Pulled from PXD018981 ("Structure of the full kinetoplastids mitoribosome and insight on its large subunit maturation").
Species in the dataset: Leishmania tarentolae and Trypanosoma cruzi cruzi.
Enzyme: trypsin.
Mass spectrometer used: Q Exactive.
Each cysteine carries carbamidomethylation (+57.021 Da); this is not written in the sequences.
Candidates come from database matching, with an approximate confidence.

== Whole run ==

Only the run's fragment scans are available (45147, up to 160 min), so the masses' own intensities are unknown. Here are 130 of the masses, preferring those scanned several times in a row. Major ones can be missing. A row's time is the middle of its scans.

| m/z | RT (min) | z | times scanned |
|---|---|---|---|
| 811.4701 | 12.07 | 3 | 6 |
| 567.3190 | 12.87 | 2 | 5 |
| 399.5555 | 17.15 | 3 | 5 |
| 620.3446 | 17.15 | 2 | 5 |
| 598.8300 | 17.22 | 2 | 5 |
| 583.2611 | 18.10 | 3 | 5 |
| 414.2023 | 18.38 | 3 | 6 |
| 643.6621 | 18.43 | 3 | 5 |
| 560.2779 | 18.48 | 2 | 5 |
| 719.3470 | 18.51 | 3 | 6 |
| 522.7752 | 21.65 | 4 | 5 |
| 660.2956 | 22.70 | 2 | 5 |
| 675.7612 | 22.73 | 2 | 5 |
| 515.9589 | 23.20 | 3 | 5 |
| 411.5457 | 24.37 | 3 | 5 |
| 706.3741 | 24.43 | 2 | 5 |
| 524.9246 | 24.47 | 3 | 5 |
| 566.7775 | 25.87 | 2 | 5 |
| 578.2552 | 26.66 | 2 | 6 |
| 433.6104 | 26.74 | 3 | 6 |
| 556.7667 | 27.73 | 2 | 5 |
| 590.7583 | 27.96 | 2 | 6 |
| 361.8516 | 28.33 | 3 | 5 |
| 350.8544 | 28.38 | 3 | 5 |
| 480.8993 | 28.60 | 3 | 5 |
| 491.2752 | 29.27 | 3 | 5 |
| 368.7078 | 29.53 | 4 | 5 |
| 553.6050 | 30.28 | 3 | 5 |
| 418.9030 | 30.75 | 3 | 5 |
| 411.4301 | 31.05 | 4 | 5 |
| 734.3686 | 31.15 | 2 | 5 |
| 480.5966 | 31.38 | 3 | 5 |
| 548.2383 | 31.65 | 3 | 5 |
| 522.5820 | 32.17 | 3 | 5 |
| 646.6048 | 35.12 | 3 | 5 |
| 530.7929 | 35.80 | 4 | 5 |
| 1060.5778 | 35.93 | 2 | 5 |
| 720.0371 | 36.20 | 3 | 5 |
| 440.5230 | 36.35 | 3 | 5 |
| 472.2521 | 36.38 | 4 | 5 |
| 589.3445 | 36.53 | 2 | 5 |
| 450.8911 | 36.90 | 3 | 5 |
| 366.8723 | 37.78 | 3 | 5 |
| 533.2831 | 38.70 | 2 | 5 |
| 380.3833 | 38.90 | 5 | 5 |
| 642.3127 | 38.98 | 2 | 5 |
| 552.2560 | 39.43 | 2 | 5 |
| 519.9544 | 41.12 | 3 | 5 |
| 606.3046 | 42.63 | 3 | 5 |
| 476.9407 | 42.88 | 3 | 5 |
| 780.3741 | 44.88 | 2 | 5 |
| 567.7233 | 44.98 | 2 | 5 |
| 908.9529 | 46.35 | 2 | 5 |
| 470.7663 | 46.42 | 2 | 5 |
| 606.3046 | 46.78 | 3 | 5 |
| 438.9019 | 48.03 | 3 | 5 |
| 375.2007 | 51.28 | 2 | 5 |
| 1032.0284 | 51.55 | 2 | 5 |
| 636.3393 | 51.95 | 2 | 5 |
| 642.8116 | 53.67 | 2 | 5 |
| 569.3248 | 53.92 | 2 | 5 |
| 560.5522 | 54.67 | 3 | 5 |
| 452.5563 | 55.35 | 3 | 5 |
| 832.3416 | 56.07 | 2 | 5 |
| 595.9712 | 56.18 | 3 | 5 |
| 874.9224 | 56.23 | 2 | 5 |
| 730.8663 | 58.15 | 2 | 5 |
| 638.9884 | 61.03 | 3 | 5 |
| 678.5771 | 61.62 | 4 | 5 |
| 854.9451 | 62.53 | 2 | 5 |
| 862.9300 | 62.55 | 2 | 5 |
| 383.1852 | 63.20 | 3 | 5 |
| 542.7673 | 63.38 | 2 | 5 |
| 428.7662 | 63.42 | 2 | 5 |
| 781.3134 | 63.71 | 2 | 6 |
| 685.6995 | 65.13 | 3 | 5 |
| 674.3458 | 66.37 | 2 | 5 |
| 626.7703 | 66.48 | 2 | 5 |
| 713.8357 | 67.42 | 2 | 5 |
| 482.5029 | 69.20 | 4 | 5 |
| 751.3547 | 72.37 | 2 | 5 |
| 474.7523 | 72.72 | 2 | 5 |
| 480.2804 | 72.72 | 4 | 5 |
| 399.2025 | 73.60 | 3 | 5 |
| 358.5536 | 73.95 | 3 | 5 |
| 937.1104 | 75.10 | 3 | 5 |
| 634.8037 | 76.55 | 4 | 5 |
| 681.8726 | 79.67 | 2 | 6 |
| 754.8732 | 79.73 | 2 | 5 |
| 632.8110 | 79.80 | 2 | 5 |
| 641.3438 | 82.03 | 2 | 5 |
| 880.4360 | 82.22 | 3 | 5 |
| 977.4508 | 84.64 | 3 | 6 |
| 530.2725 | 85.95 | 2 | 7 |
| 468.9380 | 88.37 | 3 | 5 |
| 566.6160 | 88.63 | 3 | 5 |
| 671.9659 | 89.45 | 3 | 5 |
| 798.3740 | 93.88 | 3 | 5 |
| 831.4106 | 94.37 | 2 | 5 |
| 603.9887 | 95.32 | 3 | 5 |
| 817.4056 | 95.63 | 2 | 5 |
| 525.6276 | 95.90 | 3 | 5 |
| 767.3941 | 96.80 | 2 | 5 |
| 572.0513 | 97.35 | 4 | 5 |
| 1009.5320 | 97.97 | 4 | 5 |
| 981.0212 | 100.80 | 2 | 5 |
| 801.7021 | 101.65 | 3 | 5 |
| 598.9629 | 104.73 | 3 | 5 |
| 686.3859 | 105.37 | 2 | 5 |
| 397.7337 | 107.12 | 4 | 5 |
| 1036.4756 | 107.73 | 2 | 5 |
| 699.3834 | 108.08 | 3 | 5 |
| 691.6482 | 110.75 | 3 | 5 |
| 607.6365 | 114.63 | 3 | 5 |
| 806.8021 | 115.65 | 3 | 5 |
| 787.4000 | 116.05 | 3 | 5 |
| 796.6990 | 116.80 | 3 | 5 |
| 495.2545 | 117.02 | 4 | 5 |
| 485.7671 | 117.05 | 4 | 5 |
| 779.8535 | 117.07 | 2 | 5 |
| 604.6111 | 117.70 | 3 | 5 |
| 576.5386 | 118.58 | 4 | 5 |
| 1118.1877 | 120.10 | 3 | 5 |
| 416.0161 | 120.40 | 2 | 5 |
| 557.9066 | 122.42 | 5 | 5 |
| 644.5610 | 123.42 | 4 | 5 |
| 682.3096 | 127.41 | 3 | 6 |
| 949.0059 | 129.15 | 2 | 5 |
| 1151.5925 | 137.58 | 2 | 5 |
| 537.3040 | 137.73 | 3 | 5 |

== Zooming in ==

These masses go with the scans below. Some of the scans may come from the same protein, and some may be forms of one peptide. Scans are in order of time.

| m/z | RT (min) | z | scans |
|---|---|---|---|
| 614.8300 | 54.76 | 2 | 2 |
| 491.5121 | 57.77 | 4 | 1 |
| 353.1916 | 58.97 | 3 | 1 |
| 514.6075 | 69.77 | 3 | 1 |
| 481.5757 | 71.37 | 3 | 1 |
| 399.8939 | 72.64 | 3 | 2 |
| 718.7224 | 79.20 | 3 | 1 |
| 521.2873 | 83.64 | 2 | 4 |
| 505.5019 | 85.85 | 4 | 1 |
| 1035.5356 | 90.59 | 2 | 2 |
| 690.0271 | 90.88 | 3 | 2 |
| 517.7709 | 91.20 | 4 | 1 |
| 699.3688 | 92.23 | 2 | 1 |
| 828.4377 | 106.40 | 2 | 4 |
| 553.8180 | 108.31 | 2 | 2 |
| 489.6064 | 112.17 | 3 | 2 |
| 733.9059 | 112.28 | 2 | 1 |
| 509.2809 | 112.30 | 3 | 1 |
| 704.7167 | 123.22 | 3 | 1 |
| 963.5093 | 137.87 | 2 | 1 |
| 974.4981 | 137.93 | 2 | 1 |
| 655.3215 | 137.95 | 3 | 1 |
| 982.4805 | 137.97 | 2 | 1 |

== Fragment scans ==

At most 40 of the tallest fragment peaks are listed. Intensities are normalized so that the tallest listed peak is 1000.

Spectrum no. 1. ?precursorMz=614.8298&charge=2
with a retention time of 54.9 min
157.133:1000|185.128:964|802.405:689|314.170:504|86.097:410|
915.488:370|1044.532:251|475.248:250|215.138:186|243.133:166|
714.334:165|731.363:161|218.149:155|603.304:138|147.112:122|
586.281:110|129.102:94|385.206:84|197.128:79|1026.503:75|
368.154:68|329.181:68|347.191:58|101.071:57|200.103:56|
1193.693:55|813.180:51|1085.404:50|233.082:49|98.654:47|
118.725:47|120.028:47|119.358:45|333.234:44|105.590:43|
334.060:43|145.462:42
Best match: ALEIAQQGAEAK (99%)
Source protein: Ribosomal protein L22p/L17e (C3747_83g181, A0A2V2WL28, Trypanosoma cruzi)
Explained peaks:
y1: 147.112
y2: 218.149
y3: 347.191
y5: 475.248
y6: 603.304
y7: 731.363
y8: 802.405
y9: 915.488
y10: 1044.532
b2: 185.128
b3: 314.170
y1-H2O: 129.102
y3-H2O: 329.181
y6-NH3: 586.281
y7-NH3: 714.334
y10-H2O: 1026.503
a2: 157.133
internal AQ: 200.103
internal LE-CO: 215.138
internal LE: 243.133
imm. L/I: 86.097
imm. Q: 101.071

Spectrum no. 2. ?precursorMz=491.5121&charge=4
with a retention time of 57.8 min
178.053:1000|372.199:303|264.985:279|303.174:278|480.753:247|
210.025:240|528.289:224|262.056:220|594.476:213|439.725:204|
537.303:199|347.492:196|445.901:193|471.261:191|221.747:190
Best match: RTNVGSQFLYTQKHGAR (90%)
Source protein: Ribosomal protein L22p/L17e (C3747_83g181, A0A2V2WL28, Trypanosoma cruzi)
Explained peaks:
y3: 303.174
y8 2+: 480.753
y9 2+: 537.303
b3: 372.199
b4: 471.261
b5: 528.289

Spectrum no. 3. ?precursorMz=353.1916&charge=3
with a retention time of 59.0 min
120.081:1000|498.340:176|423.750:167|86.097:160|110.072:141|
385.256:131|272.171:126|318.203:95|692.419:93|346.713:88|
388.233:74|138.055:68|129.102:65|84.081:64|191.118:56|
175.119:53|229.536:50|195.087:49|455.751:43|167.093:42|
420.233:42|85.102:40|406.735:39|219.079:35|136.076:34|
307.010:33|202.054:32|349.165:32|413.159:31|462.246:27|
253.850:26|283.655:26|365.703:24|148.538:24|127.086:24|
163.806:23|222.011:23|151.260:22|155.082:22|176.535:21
Best match: FAM[Oxidation]GHILPR (99%)
Source protein: Ribosomal protein L22p/L17e (C3747_83g181, A0A2V2WL28, Trypanosoma cruzi)
Explained peaks:
y1: 175.119
y2: 272.171
y3: 385.256
y4: 498.340
y5 2+: 318.203
y6: 692.419
y6 2+: 346.713
y7 2+: 420.233
y8 2+: 455.751
y7-CH4SO 2+: 388.233
y8-CH4SO 2+: 423.750
a2: 191.118
internal GH-CO: 167.093
internal GH: 195.087
internal AM[Oxidation]: 219.079
internal AM[Oxidation]GH: 413.159
imm. L/I: 86.097
imm. H: 110.072
imm. F: 120.081

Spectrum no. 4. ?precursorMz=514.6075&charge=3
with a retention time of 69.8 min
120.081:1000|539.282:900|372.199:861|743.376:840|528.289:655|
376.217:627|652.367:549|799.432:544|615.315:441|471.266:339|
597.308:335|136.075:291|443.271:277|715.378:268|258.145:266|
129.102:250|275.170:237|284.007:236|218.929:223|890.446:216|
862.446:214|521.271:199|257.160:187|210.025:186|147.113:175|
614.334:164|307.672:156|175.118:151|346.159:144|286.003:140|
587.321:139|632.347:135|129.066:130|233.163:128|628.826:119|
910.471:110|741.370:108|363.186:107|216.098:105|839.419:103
Compared with scan 2, the neutral mass is about 421.22 Da lighter. The peaks in common include scan 2's b3, b4 and b5.
Best match: RTNVGSQFLYTQK (99%)
Source protein: Ribosomal protein L22p/L17e (C3747_83g181, A0A2V2WL28, Trypanosoma cruzi)
Explained peaks:
y1: 147.113
y2: 275.170
y3: 376.217
y4: 539.282
y5: 652.367
y6: 799.432
b3: 372.199
b4: 471.266
b5: 528.289
b6: 615.315
b7: 743.376
b8: 890.446
y1-H2O: 129.102
y2-H2O: 257.160
y2-NH3: 258.145
y4-H2O: 521.271
y7-NH3: 910.471
b6-H2O: 597.308
b7-H2O 2+: 363.186
a4: 443.271
a6: 587.321
a7: 715.378
a8: 862.446
internal TN: 216.098
imm. F: 120.081
imm. Y: 136.075

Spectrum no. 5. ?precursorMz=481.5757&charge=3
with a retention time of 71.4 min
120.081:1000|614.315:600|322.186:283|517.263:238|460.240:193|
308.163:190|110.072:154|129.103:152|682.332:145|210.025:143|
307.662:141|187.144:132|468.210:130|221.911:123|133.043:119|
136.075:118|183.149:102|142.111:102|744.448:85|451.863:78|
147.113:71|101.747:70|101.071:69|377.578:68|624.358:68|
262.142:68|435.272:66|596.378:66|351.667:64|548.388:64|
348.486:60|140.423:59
Best match: IAHISCFPGPTDK (99%)
Source protein: Ribosomal protein L22p/L17e (C3747_83g181, A0A2V2WL28, Trypanosoma cruzi)
Explained peaks:
y1: 147.113
y2: 262.142
y4: 460.240
y5: 517.263
y6: 614.315
y6 2+: 307.662
b3: 322.186
b4: 435.272
b6: 682.332
y1-H2O: 129.103
internal PGPTD: 468.210
imm. H: 110.072
imm. F: 120.081
imm. C(cam): 133.043

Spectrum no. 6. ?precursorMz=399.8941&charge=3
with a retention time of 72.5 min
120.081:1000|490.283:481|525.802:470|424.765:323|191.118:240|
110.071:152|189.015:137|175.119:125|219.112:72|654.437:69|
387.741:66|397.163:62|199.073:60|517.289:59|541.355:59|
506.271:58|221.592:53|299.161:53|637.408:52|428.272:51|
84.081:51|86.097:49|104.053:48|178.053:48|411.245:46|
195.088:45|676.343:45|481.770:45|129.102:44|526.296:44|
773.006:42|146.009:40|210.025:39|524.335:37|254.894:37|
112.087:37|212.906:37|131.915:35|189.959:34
Relative to scan 3, the neutral mass is about 140.11 Da heavier. Recurring here: scan 3's y1. Shifted by that mass, divided by the ion's charge: scan 3's y7 2+ to 490.283 (y8 2+ here), y8 2+ to 525.802 (y9 2+ here).
Best match: FAMGHILPRR (99%)
Source protein: Ribosomal protein L22p/L17e (C3747_83g181, A0A2V2WL28, Trypanosoma cruzi)
Explained peaks:
y1: 175.119
y3: 428.272
y4: 541.355
y5: 654.437
y7 2+: 424.765
y8 2+: 490.283
y9 2+: 525.802
b2: 219.112
y3-NH3: 411.245
y5-NH3: 637.408
y6-NH3 2+: 387.741
y8-NH3 2+: 481.770
y9-NH3 2+: 517.289
a2: 191.118
internal GH: 195.088
internal AMGH: 397.163
imm. L/I: 86.097
imm. M: 104.053
imm. H: 110.071
imm. R-NH3: 112.087
imm. F: 120.081

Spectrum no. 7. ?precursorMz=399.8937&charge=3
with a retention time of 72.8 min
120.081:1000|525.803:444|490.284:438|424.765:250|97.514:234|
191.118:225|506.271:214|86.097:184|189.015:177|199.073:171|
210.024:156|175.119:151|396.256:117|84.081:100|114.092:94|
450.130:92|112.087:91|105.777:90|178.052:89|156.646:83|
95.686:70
Same precursor as scan 6 and at about the same time. Recurring here: scan 6's y1, y7 2+, y8 2+ and y9 2+.
Best match: FAMGHILPRR (99%)
Source protein: Ribosomal protein L22p/L17e (C3747_83g181, A0A2V2WL28, Trypanosoma cruzi)
Explained peaks:
y1: 175.119
y6 2+: 396.256
y7 2+: 424.765
y8 2+: 490.284
y9 2+: 525.803
a2: 191.118
imm. L/I: 86.097
imm. R-NH3: 112.087
imm. F: 120.081

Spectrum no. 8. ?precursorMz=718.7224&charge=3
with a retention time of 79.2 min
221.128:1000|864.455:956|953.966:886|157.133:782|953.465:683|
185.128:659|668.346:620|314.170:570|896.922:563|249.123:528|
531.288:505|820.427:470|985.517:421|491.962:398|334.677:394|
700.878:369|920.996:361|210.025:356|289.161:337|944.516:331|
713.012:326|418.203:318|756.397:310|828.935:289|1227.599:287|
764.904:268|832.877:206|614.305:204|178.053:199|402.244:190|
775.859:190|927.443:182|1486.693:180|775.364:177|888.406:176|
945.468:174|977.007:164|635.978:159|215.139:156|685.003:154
Best match: ALEIAQQGAEAKGLEKDNLR (90%)
Source protein: Ribosomal protein L22p/L17e (C3747_83g181, A0A2V2WL28, Trypanosoma cruzi)
Explained peaks:
y3: 402.244
y8: 944.516
y13 2+: 700.878
y14 2+: 764.904
y15 2+: 828.935
y16 2+: 864.455
y17 2+: 920.996
y18 2+: 985.517
b2: 185.128
b3: 314.170
y6-H2O: 756.397
y15-NH3 2+: 820.427
y18-NH3 2+: 977.007
a2: 157.133
Probable second peptide in the scan: TFIKDRYTSDMQHIENR (3+), giving b2 249.123, y2 289.161, y3 418.203, y4 531.288, y5 668.346, y7 927.443, b10 1227.599, b12 1486.693

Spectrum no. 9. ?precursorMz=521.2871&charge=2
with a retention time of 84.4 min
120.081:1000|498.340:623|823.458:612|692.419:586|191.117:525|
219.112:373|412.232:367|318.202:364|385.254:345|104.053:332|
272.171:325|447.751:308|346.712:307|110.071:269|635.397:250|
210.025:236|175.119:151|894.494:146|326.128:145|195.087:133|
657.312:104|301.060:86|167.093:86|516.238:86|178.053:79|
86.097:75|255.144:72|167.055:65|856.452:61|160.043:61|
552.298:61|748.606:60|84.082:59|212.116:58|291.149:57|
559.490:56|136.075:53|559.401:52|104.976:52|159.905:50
Relative to scan 3, the neutral mass is about 15.99 Da lighter. The peaks in common include scan 3's y1, y2, y3, y4, y5 2+, y6 and y6 2+. Shifted by that mass, divided by the ion's charge: scan 3's y7 2+ to 412.232, y8 2+ to 447.751.
Best match: FAMGHILPR (99%)
Source protein: Ribosomal protein L22p/L17e (C3747_83g181, A0A2V2WL28, Trypanosoma cruzi)
Explained peaks:
y1: 175.119
y2: 272.171
y3: 385.254
y4: 498.340
y5: 635.397
y5 2+: 318.202
y6: 692.419
y6 2+: 346.712
y7: 823.458
y7 2+: 412.232
y8: 894.494
y8 2+: 447.751
b2: 219.112
b6: 657.312
y2-NH3: 255.144
a2: 191.117
internal GH-CO: 167.093
internal GH: 195.087
internal MGH: 326.128
imm. L/I: 86.097
imm. M: 104.053
imm. H: 110.071
imm. F: 120.081

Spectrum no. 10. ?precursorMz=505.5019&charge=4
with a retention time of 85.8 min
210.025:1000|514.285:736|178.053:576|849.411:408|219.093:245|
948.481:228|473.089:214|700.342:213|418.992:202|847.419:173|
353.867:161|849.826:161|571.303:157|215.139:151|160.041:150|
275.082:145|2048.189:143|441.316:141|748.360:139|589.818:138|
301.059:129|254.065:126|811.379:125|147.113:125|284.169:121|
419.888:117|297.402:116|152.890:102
Best match: ITEDRYALVEEEGVMHK (90%)
Source protein: Ribosomal protein L22p/L17e (C3747_83g181, A0A2V2WL28, Trypanosoma cruzi)
Explained peaks:
y1: 147.113
y2: 284.169
y4: 514.285
y5: 571.303
y6: 700.342
b2: 215.139
b7: 849.411
y7-H2O: 811.379

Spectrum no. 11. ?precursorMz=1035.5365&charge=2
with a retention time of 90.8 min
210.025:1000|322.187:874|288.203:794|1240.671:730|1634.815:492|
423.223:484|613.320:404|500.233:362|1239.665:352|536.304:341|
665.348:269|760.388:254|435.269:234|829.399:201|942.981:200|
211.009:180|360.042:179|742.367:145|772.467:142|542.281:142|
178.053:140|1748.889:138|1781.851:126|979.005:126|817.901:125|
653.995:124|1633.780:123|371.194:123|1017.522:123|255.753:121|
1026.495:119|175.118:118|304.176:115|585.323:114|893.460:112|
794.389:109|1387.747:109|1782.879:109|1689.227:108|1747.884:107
Best match: IAHISCFPGPTDKQIDIR isolated at M+2 (90%)
Source protein: Ribosomal protein L22p/L17e (C3747_83g181, A0A2V2WL28, Trypanosoma cruzi)
Explained peaks:
y1: 175.118
y2: 288.203
y6: 772.467
y11: 1239.665
y14: 1633.780
b3: 322.187
b4: 435.269
b7: 829.399
b3-H2O: 304.176
y11 13C: 1240.671

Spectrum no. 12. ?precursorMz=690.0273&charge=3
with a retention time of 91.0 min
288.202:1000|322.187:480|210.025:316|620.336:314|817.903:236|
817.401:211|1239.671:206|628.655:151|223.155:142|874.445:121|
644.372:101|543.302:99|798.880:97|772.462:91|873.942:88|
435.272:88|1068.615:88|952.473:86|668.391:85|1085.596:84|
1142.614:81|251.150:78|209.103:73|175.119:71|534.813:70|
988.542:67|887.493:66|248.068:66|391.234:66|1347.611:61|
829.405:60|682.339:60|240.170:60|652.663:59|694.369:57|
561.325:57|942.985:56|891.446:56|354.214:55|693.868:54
Against scan 5, the neutral mass is about 625.35 Da heavier. The peaks in common include scan 5's b3, b4 and b6. Shifted by that mass: that scan's y1 to 772.462 (y6 here), y2 to 887.493 (y7 here), y4 to 1085.596 (y9 here), y5 to 1142.614 (y10 here), y6 to 1239.671 (y11 here).
Best match: IAHISCFPGPTDKQIDIR (99%)
Source protein: Ribosomal protein L22p/L17e (C3747_83g181, A0A2V2WL28, Trypanosoma cruzi)
Explained peaks:
y1: 175.119
y2: 288.202
y5: 644.372
y6: 772.462
y7: 887.493
y8: 988.542
y9: 1085.596
y9 2+: 543.302
y10: 1142.614
y11: 1239.671
y11 2+: 620.336
y12 2+: 693.868
y14 2+: 817.401
y15 2+: 873.942
y16 3+: 628.655
b3: 322.187
b4: 435.272
b6: 682.339
b7: 829.405
internal AH: 209.103
internal HI-CO: 223.155
internal SC: 248.068
internal HI: 251.150
y12 2+ 13C: 694.369
y14 2+ 13C: 817.903
y15 2+ 13C: 874.445

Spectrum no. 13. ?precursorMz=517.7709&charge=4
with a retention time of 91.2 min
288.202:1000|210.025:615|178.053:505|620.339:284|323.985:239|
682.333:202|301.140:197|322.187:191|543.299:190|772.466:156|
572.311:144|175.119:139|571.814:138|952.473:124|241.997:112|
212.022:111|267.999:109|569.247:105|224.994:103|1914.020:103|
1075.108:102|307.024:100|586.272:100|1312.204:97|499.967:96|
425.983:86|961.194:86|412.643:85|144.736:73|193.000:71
The same neutral mass as scan 12, at another charge and at about the same time. The peaks in common include that scan's b3, b6, y1, y2, y6, y9 2+ and y11 2+.
Best match: IAHISCFPGPTDKQIDIR (90%)
Source protein: Ribosomal protein L22p/L17e (C3747_83g181, A0A2V2WL28, Trypanosoma cruzi)
Explained peaks:
y1: 175.119
y2: 288.202
y6: 772.466
y9 2+: 543.299
y10 2+: 571.814
y11 2+: 620.339
b3: 322.187
b6: 682.333
y10 2+ 13C: 572.311

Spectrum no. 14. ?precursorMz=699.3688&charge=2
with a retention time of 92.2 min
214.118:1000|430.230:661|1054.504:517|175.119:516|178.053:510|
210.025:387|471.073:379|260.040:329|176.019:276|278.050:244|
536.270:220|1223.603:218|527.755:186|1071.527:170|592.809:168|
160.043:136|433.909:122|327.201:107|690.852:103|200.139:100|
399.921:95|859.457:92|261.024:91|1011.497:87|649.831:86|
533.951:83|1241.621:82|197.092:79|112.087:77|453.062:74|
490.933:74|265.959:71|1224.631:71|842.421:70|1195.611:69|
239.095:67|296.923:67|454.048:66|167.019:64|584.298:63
Best match: VNLPDVNRWER (85%)
Source protein: Ribosomal protein L22p/L17e (C3747_83g181, A0A2V2WL28, Trypanosoma cruzi)
Explained peaks:
y1: 175.119
y6: 859.457
y6 2+: 430.230
y8: 1071.527
y8 2+: 536.270
y9 2+: 592.809
y10 2+: 649.831
b2: 214.118
b3: 327.201
b10: 1223.603
y6-NH3: 842.421
y8-NH3: 1054.504
y8-NH3 2+: 527.755
y9-NH3 2+: 584.298
b2-NH3: 197.092
a10: 1195.611
prec-NH3 2+: 690.852
imm. R-NH3: 112.087

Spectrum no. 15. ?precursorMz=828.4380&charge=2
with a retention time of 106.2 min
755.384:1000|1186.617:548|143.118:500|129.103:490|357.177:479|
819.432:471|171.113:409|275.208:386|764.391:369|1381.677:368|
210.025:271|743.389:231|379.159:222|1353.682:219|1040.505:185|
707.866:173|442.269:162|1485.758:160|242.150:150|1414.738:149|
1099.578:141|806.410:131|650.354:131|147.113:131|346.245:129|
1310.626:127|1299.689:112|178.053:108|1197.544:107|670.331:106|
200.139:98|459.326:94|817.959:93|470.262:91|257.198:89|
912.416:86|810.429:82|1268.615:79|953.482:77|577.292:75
Best match: QIDIRSRGYYAWK (65%)
Source protein: Ribosomal protein L22p/L17e (C3747_83g181, A0A2V2WL28, Trypanosoma cruzi), if the peptide is right
Explained peaks:
y1: 147.113
y9: 1186.617
y10: 1299.689
y10 2+: 650.354
y11: 1414.738
y11 2+: 707.866
b2: 242.150
b3: 357.177
b4: 470.262
b12 2+: 755.384
y1-H2O: 129.103
a4: 442.269
prec-H2O 2+: 819.432

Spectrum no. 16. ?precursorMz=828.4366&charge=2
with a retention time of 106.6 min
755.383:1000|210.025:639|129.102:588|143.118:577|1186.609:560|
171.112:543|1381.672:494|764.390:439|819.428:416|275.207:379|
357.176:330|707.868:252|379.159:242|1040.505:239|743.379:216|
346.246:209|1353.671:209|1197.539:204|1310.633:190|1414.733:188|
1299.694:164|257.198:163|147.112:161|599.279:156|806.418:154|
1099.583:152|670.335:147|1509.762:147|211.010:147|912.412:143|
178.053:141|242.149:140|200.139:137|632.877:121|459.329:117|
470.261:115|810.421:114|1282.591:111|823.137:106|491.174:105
Best match: QIDIRSRGYYAWK (65%)
Source protein: Ribosomal protein L22p/L17e (C3747_83g181, A0A2V2WL28, Trypanosoma cruzi), if the peptide is right
Explained peaks:
y1: 147.112
y9: 1186.609
y10: 1299.694
y11: 1414.733
y11 2+: 707.868
b2: 242.149
b3: 357.176
b4: 470.261
b12: 1509.762
b12 2+: 755.383
y1-H2O: 129.102
prec-H2O 2+: 819.428

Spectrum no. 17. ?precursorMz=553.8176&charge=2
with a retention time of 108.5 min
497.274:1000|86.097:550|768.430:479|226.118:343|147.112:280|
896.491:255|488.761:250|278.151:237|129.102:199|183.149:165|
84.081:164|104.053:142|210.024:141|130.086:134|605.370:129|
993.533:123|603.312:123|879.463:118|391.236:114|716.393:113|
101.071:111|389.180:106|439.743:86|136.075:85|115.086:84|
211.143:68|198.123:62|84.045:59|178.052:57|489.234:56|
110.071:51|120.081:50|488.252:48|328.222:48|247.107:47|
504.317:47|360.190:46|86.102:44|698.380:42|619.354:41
Best match: LPQYTLLMK (99%)
Source protein: Ribosomal protein L22p/L17e (C3747_83g181, A0A2V2WL28, Trypanosoma cruzi)
Explained peaks:
y1: 147.112
y2: 278.151
y3: 391.236
y4: 504.317
y5: 605.370
y6: 768.430
y7: 896.491
y8: 993.533
y8 2+: 497.274
b2: 211.143
b5: 603.312
b6: 716.393
y1-H2O: 129.102
y1-NH3: 130.086
y7-NH3: 879.463
y7-H2O 2+: 439.743
y8-NH3 2+: 488.761
b6-H2O: 698.380
a2: 183.149
internal PQ-CO: 198.123
internal PQ: 226.118
internal TLL: 328.222
internal PQY: 389.180
imm. Q-NH3: 84.045
imm. K-NH3: 84.081
imm. L/I: 86.097
imm. Q: 101.071
imm. M: 104.053
imm. Y: 136.075

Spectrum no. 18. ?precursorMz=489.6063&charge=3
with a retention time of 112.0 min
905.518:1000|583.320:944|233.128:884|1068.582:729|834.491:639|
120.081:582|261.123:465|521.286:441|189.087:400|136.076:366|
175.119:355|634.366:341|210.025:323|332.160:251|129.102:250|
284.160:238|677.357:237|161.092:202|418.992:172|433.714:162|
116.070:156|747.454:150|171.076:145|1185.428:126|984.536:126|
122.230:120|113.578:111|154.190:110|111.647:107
Best match: TSIPYASLLSMKR (99%)
Source protein: Ribosomal protein L22p/L17e (C3747_83g181, A0A2V2WL28, Trypanosoma cruzi)
Explained peaks:
y1: 175.119
y4: 521.286
y5: 634.366
y6: 747.454
y7: 834.491
y8: 905.518
y9: 1068.582
y10 2+: 583.320
b2: 189.087
b2-H2O: 171.076
b3-H2O: 284.160
a2: 161.092
internal PY-CO: 233.128
internal PY: 261.123
internal PYA: 332.160
imm. Y: 136.076

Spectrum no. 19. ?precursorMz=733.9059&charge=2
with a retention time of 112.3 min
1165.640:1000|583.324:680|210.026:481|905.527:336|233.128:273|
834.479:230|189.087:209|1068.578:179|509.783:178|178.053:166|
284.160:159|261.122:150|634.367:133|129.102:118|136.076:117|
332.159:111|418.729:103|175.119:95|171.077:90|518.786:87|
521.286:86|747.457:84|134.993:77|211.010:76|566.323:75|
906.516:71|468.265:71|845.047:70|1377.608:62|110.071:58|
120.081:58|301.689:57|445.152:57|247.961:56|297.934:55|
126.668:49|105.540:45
The same neutral mass as scan 18, in a different charge state and at about the same time. The peaks in common include that scan's y1, y4, y5, y6, y7, y8, y9 and y10 2+.
Best match: TSIPYASLLSMKR (99%)
Source protein: Ribosomal protein L22p/L17e (C3747_83g181, A0A2V2WL28, Trypanosoma cruzi)
Explained peaks:
y1: 175.119
y4: 521.286
y5: 634.367
y6: 747.457
y7: 834.479
y8: 905.527
y9: 1068.578
y10: 1165.640
y10 2+: 583.324
b2: 189.087
b2-H2O: 171.077
b3-H2O: 284.160
internal PY-CO: 233.128
internal PY: 261.122
internal PYA: 332.159
imm. Y: 136.076

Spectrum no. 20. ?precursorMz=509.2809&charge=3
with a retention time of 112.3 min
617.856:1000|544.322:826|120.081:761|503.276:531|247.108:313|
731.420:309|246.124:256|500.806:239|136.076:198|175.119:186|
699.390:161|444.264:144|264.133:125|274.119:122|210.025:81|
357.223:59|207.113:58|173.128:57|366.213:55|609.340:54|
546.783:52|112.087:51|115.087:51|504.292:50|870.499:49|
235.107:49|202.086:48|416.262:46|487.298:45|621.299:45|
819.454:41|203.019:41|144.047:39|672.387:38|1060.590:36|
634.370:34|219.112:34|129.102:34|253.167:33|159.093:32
Best match: QYFSIRPFAIQR (99%)
Source protein: Ribosomal protein L22p/L17e (C3747_83g181, A0A2V2WL28, Trypanosoma cruzi)
Explained peaks:
y1: 175.119
y3: 416.262
y4: 487.298
y5: 634.370
y6: 731.420
y6 2+: 366.213
y7 2+: 444.264
y8 2+: 500.806
y9 2+: 544.322
y10 2+: 617.856
y11 2+: 699.390
y7-NH3: 870.499
y10-NH3 2+: 609.340
b2-H2O: 274.119
b5-H2O: 621.299
b9-H2O 2+: 546.783
a2: 264.133
prec-H2O 3+: 503.276
internal FS-CO: 207.113
internal FA: 219.112
internal FS: 235.107
internal SIR: 357.223
internal FSIR: 504.292
imm. R-NH3: 112.087
imm. F: 120.081
imm. Y: 136.076

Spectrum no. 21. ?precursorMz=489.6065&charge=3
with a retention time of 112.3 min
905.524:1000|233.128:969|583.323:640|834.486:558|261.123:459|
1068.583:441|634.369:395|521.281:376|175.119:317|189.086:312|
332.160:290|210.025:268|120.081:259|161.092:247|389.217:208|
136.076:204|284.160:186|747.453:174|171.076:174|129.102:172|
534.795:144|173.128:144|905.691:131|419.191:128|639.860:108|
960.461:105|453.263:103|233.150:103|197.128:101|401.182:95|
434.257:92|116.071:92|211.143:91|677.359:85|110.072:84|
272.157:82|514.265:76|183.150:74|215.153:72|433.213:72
The same neutral mass as scan 19, in a different charge state and at about the same time. Recurring here: scan 19's y1, y4, y5, y6, y7, y8, y9 and y10 2+.
Best match: TSIPYASLLSMKR (99%)
Source protein: Ribosomal protein L22p/L17e (C3747_83g181, A0A2V2WL28, Trypanosoma cruzi)
Explained peaks:
y1: 175.119
y3: 434.257
y4: 521.281
y5: 634.369
y6: 747.453
y7: 834.486
y8: 905.524
y8 2+: 453.263
y9: 1068.583
y9 2+: 534.795
y10 2+: 583.323
y10 3+: 389.217
y11 2+: 639.860
b2: 189.086
b2-H2O: 171.076
b3-H2O: 284.160
a2: 161.092
internal IP-CO: 183.150
internal IP: 211.143
internal PY-CO: 233.128
internal PY: 261.123
internal PYA: 332.160
internal PYAS: 419.191
imm. Y: 136.076

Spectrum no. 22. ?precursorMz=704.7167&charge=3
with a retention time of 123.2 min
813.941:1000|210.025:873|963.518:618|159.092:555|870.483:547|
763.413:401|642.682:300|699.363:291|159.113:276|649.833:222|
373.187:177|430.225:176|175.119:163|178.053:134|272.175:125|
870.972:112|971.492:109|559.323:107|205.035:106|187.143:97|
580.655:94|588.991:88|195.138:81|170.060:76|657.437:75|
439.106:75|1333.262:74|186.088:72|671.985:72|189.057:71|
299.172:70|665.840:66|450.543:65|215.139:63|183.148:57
Against scan 14, this peptide measures about 714.41 Da heavier. The peaks in common include that scan's y1, y6 2+ and y10 2+.
Best match: SVWLTKVNLPDVNRWER (99%)
Source protein: Ribosomal protein L22p/L17e (C3747_83g181, A0A2V2WL28, Trypanosoma cruzi)
Explained peaks:
y1: 175.119
y6 2+: 430.225
y10 2+: 649.833
y11 2+: 699.363
y12 2+: 763.413
y13 2+: 813.941
y14 2+: 870.483
y14 3+: 580.655
y15 2+: 963.518
y15 3+: 642.682
b3: 373.187
a2: 159.113
internal LT-CO: 187.143
internal LT: 215.139
imm. W: 159.092

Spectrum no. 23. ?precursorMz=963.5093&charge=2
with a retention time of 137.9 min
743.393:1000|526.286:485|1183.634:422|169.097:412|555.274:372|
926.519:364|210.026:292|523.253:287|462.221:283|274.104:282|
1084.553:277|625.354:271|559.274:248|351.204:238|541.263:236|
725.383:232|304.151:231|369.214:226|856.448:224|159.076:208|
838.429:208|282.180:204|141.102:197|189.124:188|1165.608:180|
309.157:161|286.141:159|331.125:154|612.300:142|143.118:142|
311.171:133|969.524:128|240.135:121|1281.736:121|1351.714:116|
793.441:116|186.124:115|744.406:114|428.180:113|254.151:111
Best match: AGLSTEPTVLDVPAISADGI (90%)
Source protein: Ribosomal protein L22p/L17e (C3747_83g181, A0A2V2WL28, Trypanosoma cruzi)
Explained peaks:
y2: 189.124
y3: 304.151
y5: 462.221
y8: 743.393
b6: 559.274
b9: 856.448
b10: 969.524
b11: 1084.553
b12: 1183.634
b14: 1351.714
y3-H2O: 286.141
y8-H2O: 725.383
b4-H2O: 311.171
b6-H2O: 541.263
b9-H2O: 838.429
b12-H2O: 1165.608
internal PA-CO: 141.102
internal SA: 159.076
internal PA: 169.097
internal SAD: 274.104
internal PAI: 282.180
internal SADG: 331.125
internal PAIS: 369.214
internal PTVLD: 526.286
internal PTVLDV: 625.354

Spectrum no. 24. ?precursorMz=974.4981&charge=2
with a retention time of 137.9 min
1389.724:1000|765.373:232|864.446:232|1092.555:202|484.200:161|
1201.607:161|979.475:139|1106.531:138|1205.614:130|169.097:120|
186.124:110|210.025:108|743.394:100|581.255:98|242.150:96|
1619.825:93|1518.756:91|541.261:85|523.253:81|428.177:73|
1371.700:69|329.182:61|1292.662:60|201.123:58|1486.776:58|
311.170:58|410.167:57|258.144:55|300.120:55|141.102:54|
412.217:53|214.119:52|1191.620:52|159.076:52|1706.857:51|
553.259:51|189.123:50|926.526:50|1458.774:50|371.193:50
Compared with scan 23, the neutral mass is about 21.98 Da heavier. Recurring here: scan 23's y2 and y8. Shifted by that mass: that scan's b11 to 1106.531, b12 to 1205.614.
Best match: AGLSTEPTVLDVPAISADGI with a sodium ion in place of a proton (+21.982 Da); the site is not settled (90%)
Source protein: Ribosomal protein L22p/L17e (C3747_83g181, A0A2V2WL28, Trypanosoma cruzi)
Explained peaks:
y2: 189.123
y8: 743.394
y10: 979.475
y11: 1092.555
y12: 1191.620
y13: 1292.662
y14: 1389.724
y15: 1518.756
y16: 1619.825
y17: 1706.857
b3: 242.150
b4: 329.182
b11: 1106.531
b12: 1205.614
b15: 1486.776
y14-H2O: 1371.700
b4-H2O: 311.170
b5-H2O: 412.217
b6-H2O: 541.261
a15: 1458.774
internal PA-CO: 141.102
internal SA: 159.076
internal PA: 169.097
internal LS: 201.123
internal GLS: 258.144

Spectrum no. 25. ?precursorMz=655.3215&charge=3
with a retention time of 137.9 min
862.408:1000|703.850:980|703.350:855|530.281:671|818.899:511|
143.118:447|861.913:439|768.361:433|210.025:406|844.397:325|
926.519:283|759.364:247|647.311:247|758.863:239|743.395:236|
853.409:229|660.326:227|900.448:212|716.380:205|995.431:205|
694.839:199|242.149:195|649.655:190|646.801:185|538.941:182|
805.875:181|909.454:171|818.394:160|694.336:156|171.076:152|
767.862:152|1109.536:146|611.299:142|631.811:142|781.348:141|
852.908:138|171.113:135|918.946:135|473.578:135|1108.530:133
Best match: AGLSTEPTVLDVPAISADGI plus a calcium ion in place of two protons (+37.947 Da), site not determined (40%)
Source protein: Ribosomal protein L22p/L17e (C3747_83g181, A0A2V2WL28, Trypanosoma cruzi), if the peptide is right
Explained peaks:
y8: 781.348
y10: 995.431
y11: 1108.530
b3: 242.149
y2-H2O: 171.113
y9-H2O: 862.408
prec-NH3 3+: 649.655
y11 13C: 1109.536

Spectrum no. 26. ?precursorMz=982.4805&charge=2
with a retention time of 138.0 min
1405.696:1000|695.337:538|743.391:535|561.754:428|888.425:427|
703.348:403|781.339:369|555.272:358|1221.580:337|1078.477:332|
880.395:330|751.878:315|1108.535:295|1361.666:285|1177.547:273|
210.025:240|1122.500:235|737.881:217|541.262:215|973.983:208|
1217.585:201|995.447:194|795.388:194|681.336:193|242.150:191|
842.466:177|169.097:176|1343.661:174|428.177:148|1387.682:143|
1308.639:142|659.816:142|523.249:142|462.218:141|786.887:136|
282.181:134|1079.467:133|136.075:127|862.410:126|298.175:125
Best match: AGLSTEPTVLDVPAISADGI with a calcium ion in place of two protons (+37.947 Da); the site is not settled (40%)
Source protein: Ribosomal protein L22p/L17e (C3747_83g181, A0A2V2WL28, Trypanosoma cruzi), if the peptide is right
Explained peaks:
y5: 462.218
y8: 743.391
y9: 842.466
y10: 995.447
y11: 1108.535
y13: 1308.639
y14: 1405.696
b3: 242.150
b11: 1122.500
b12: 1221.580
y14-H2O: 1387.682
b6-H2O: 541.262
prec-NH3 2+: 973.983
internal PAI: 282.181
internal PTV: 298.175

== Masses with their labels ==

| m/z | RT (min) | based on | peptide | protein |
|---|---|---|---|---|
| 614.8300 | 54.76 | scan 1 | ALEIAQQGAEAK | Ribosomal protein L22p/L17e (A0A2V2WL28) |
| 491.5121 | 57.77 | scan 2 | RTNVGSQFLYTQKHGAR | Ribosomal protein L22p/L17e (A0A2V2WL28) |
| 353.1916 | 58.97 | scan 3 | FAM[Oxidation]GHILPR | Ribosomal protein L22p/L17e (A0A2V2WL28) |
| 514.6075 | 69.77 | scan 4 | RTNVGSQFLYTQK | Ribosomal protein L22p/L17e (A0A2V2WL28) |
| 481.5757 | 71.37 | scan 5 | IAHISCFPGPTDK | Ribosomal protein L22p/L17e (A0A2V2WL28) |
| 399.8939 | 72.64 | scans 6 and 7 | FAMGHILPRR | Ribosomal protein L22p/L17e (A0A2V2WL28) |
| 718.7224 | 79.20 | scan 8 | ALEIAQQGAEAKGLEKDNLR | Ribosomal protein L22p/L17e (A0A2V2WL28) |
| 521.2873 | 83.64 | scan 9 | FAMGHILPR | Ribosomal protein L22p/L17e (A0A2V2WL28) |
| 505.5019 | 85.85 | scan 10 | ITEDRYALVEEEGVMHK | Ribosomal protein L22p/L17e (A0A2V2WL28) |
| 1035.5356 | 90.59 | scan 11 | IAHISCFPGPTDKQIDIR isolated at M+2 | Ribosomal protein L22p/L17e (A0A2V2WL28) |
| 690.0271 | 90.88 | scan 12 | IAHISCFPGPTDKQIDIR | Ribosomal protein L22p/L17e (A0A2V2WL28) |
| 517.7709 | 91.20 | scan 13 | IAHISCFPGPTDKQIDIR | Ribosomal protein L22p/L17e (A0A2V2WL28) |
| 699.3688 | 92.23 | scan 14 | VNLPDVNRWER | Ribosomal protein L22p/L17e (A0A2V2WL28) |
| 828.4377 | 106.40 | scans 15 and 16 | QIDIRSRGYYAWK (uncertain) | Ribosomal protein L22p/L17e (A0A2V2WL28), if the peptide is right |
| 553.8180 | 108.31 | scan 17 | LPQYTLLMK | Ribosomal protein L22p/L17e (A0A2V2WL28) |
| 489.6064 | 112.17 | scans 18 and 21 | TSIPYASLLSMKR | Ribosomal protein L22p/L17e (A0A2V2WL28) |
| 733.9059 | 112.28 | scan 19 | TSIPYASLLSMKR | Ribosomal protein L22p/L17e (A0A2V2WL28) |
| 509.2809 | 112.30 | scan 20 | QYFSIRPFAIQR | Ribosomal protein L22p/L17e (A0A2V2WL28) |
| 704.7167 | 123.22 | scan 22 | SVWLTKVNLPDVNRWER | Ribosomal protein L22p/L17e (A0A2V2WL28) |
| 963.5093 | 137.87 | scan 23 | AGLSTEPTVLDVPAISADGI | Ribosomal protein L22p/L17e (A0A2V2WL28) |
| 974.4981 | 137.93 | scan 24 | AGLSTEPTVLDVPAISADGI + a sodium ion in place of a proton (+21.982 Da) (site open) | Ribosomal protein L22p/L17e (A0A2V2WL28) |
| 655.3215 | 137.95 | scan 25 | AGLSTEPTVLDVPAISADGI + a calcium ion in place of two protons (+37.947 Da) (site open) (only a guess) | Ribosomal protein L22p/L17e (A0A2V2WL28), if the peptide is right |
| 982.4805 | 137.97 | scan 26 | AGLSTEPTVLDVPAISADGI, carrying a calcium ion in place of two protons (+37.947 Da) at an undetermined site (only a guess) | Ribosomal protein L22p/L17e (A0A2V2WL28), if the peptide is right |

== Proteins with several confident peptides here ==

- Scans 1, 2, 3, 4, 5, 6, 7, 8, 9, 10, 11, 12, 13, 14, 17, 18, 19, 20, 21, 22, 23 and 24: 15 peptides of Ribosomal protein L22p/L17e (C3747_83g181, A0A2V2WL28, Trypanosoma cruzi). These scans cover residues 8-33, 40-51, 68-84, 91-107, 128-136, 178-215 and 246-278 of its 278 residues. Scans 15, 16, 25 and 26 may belong here too.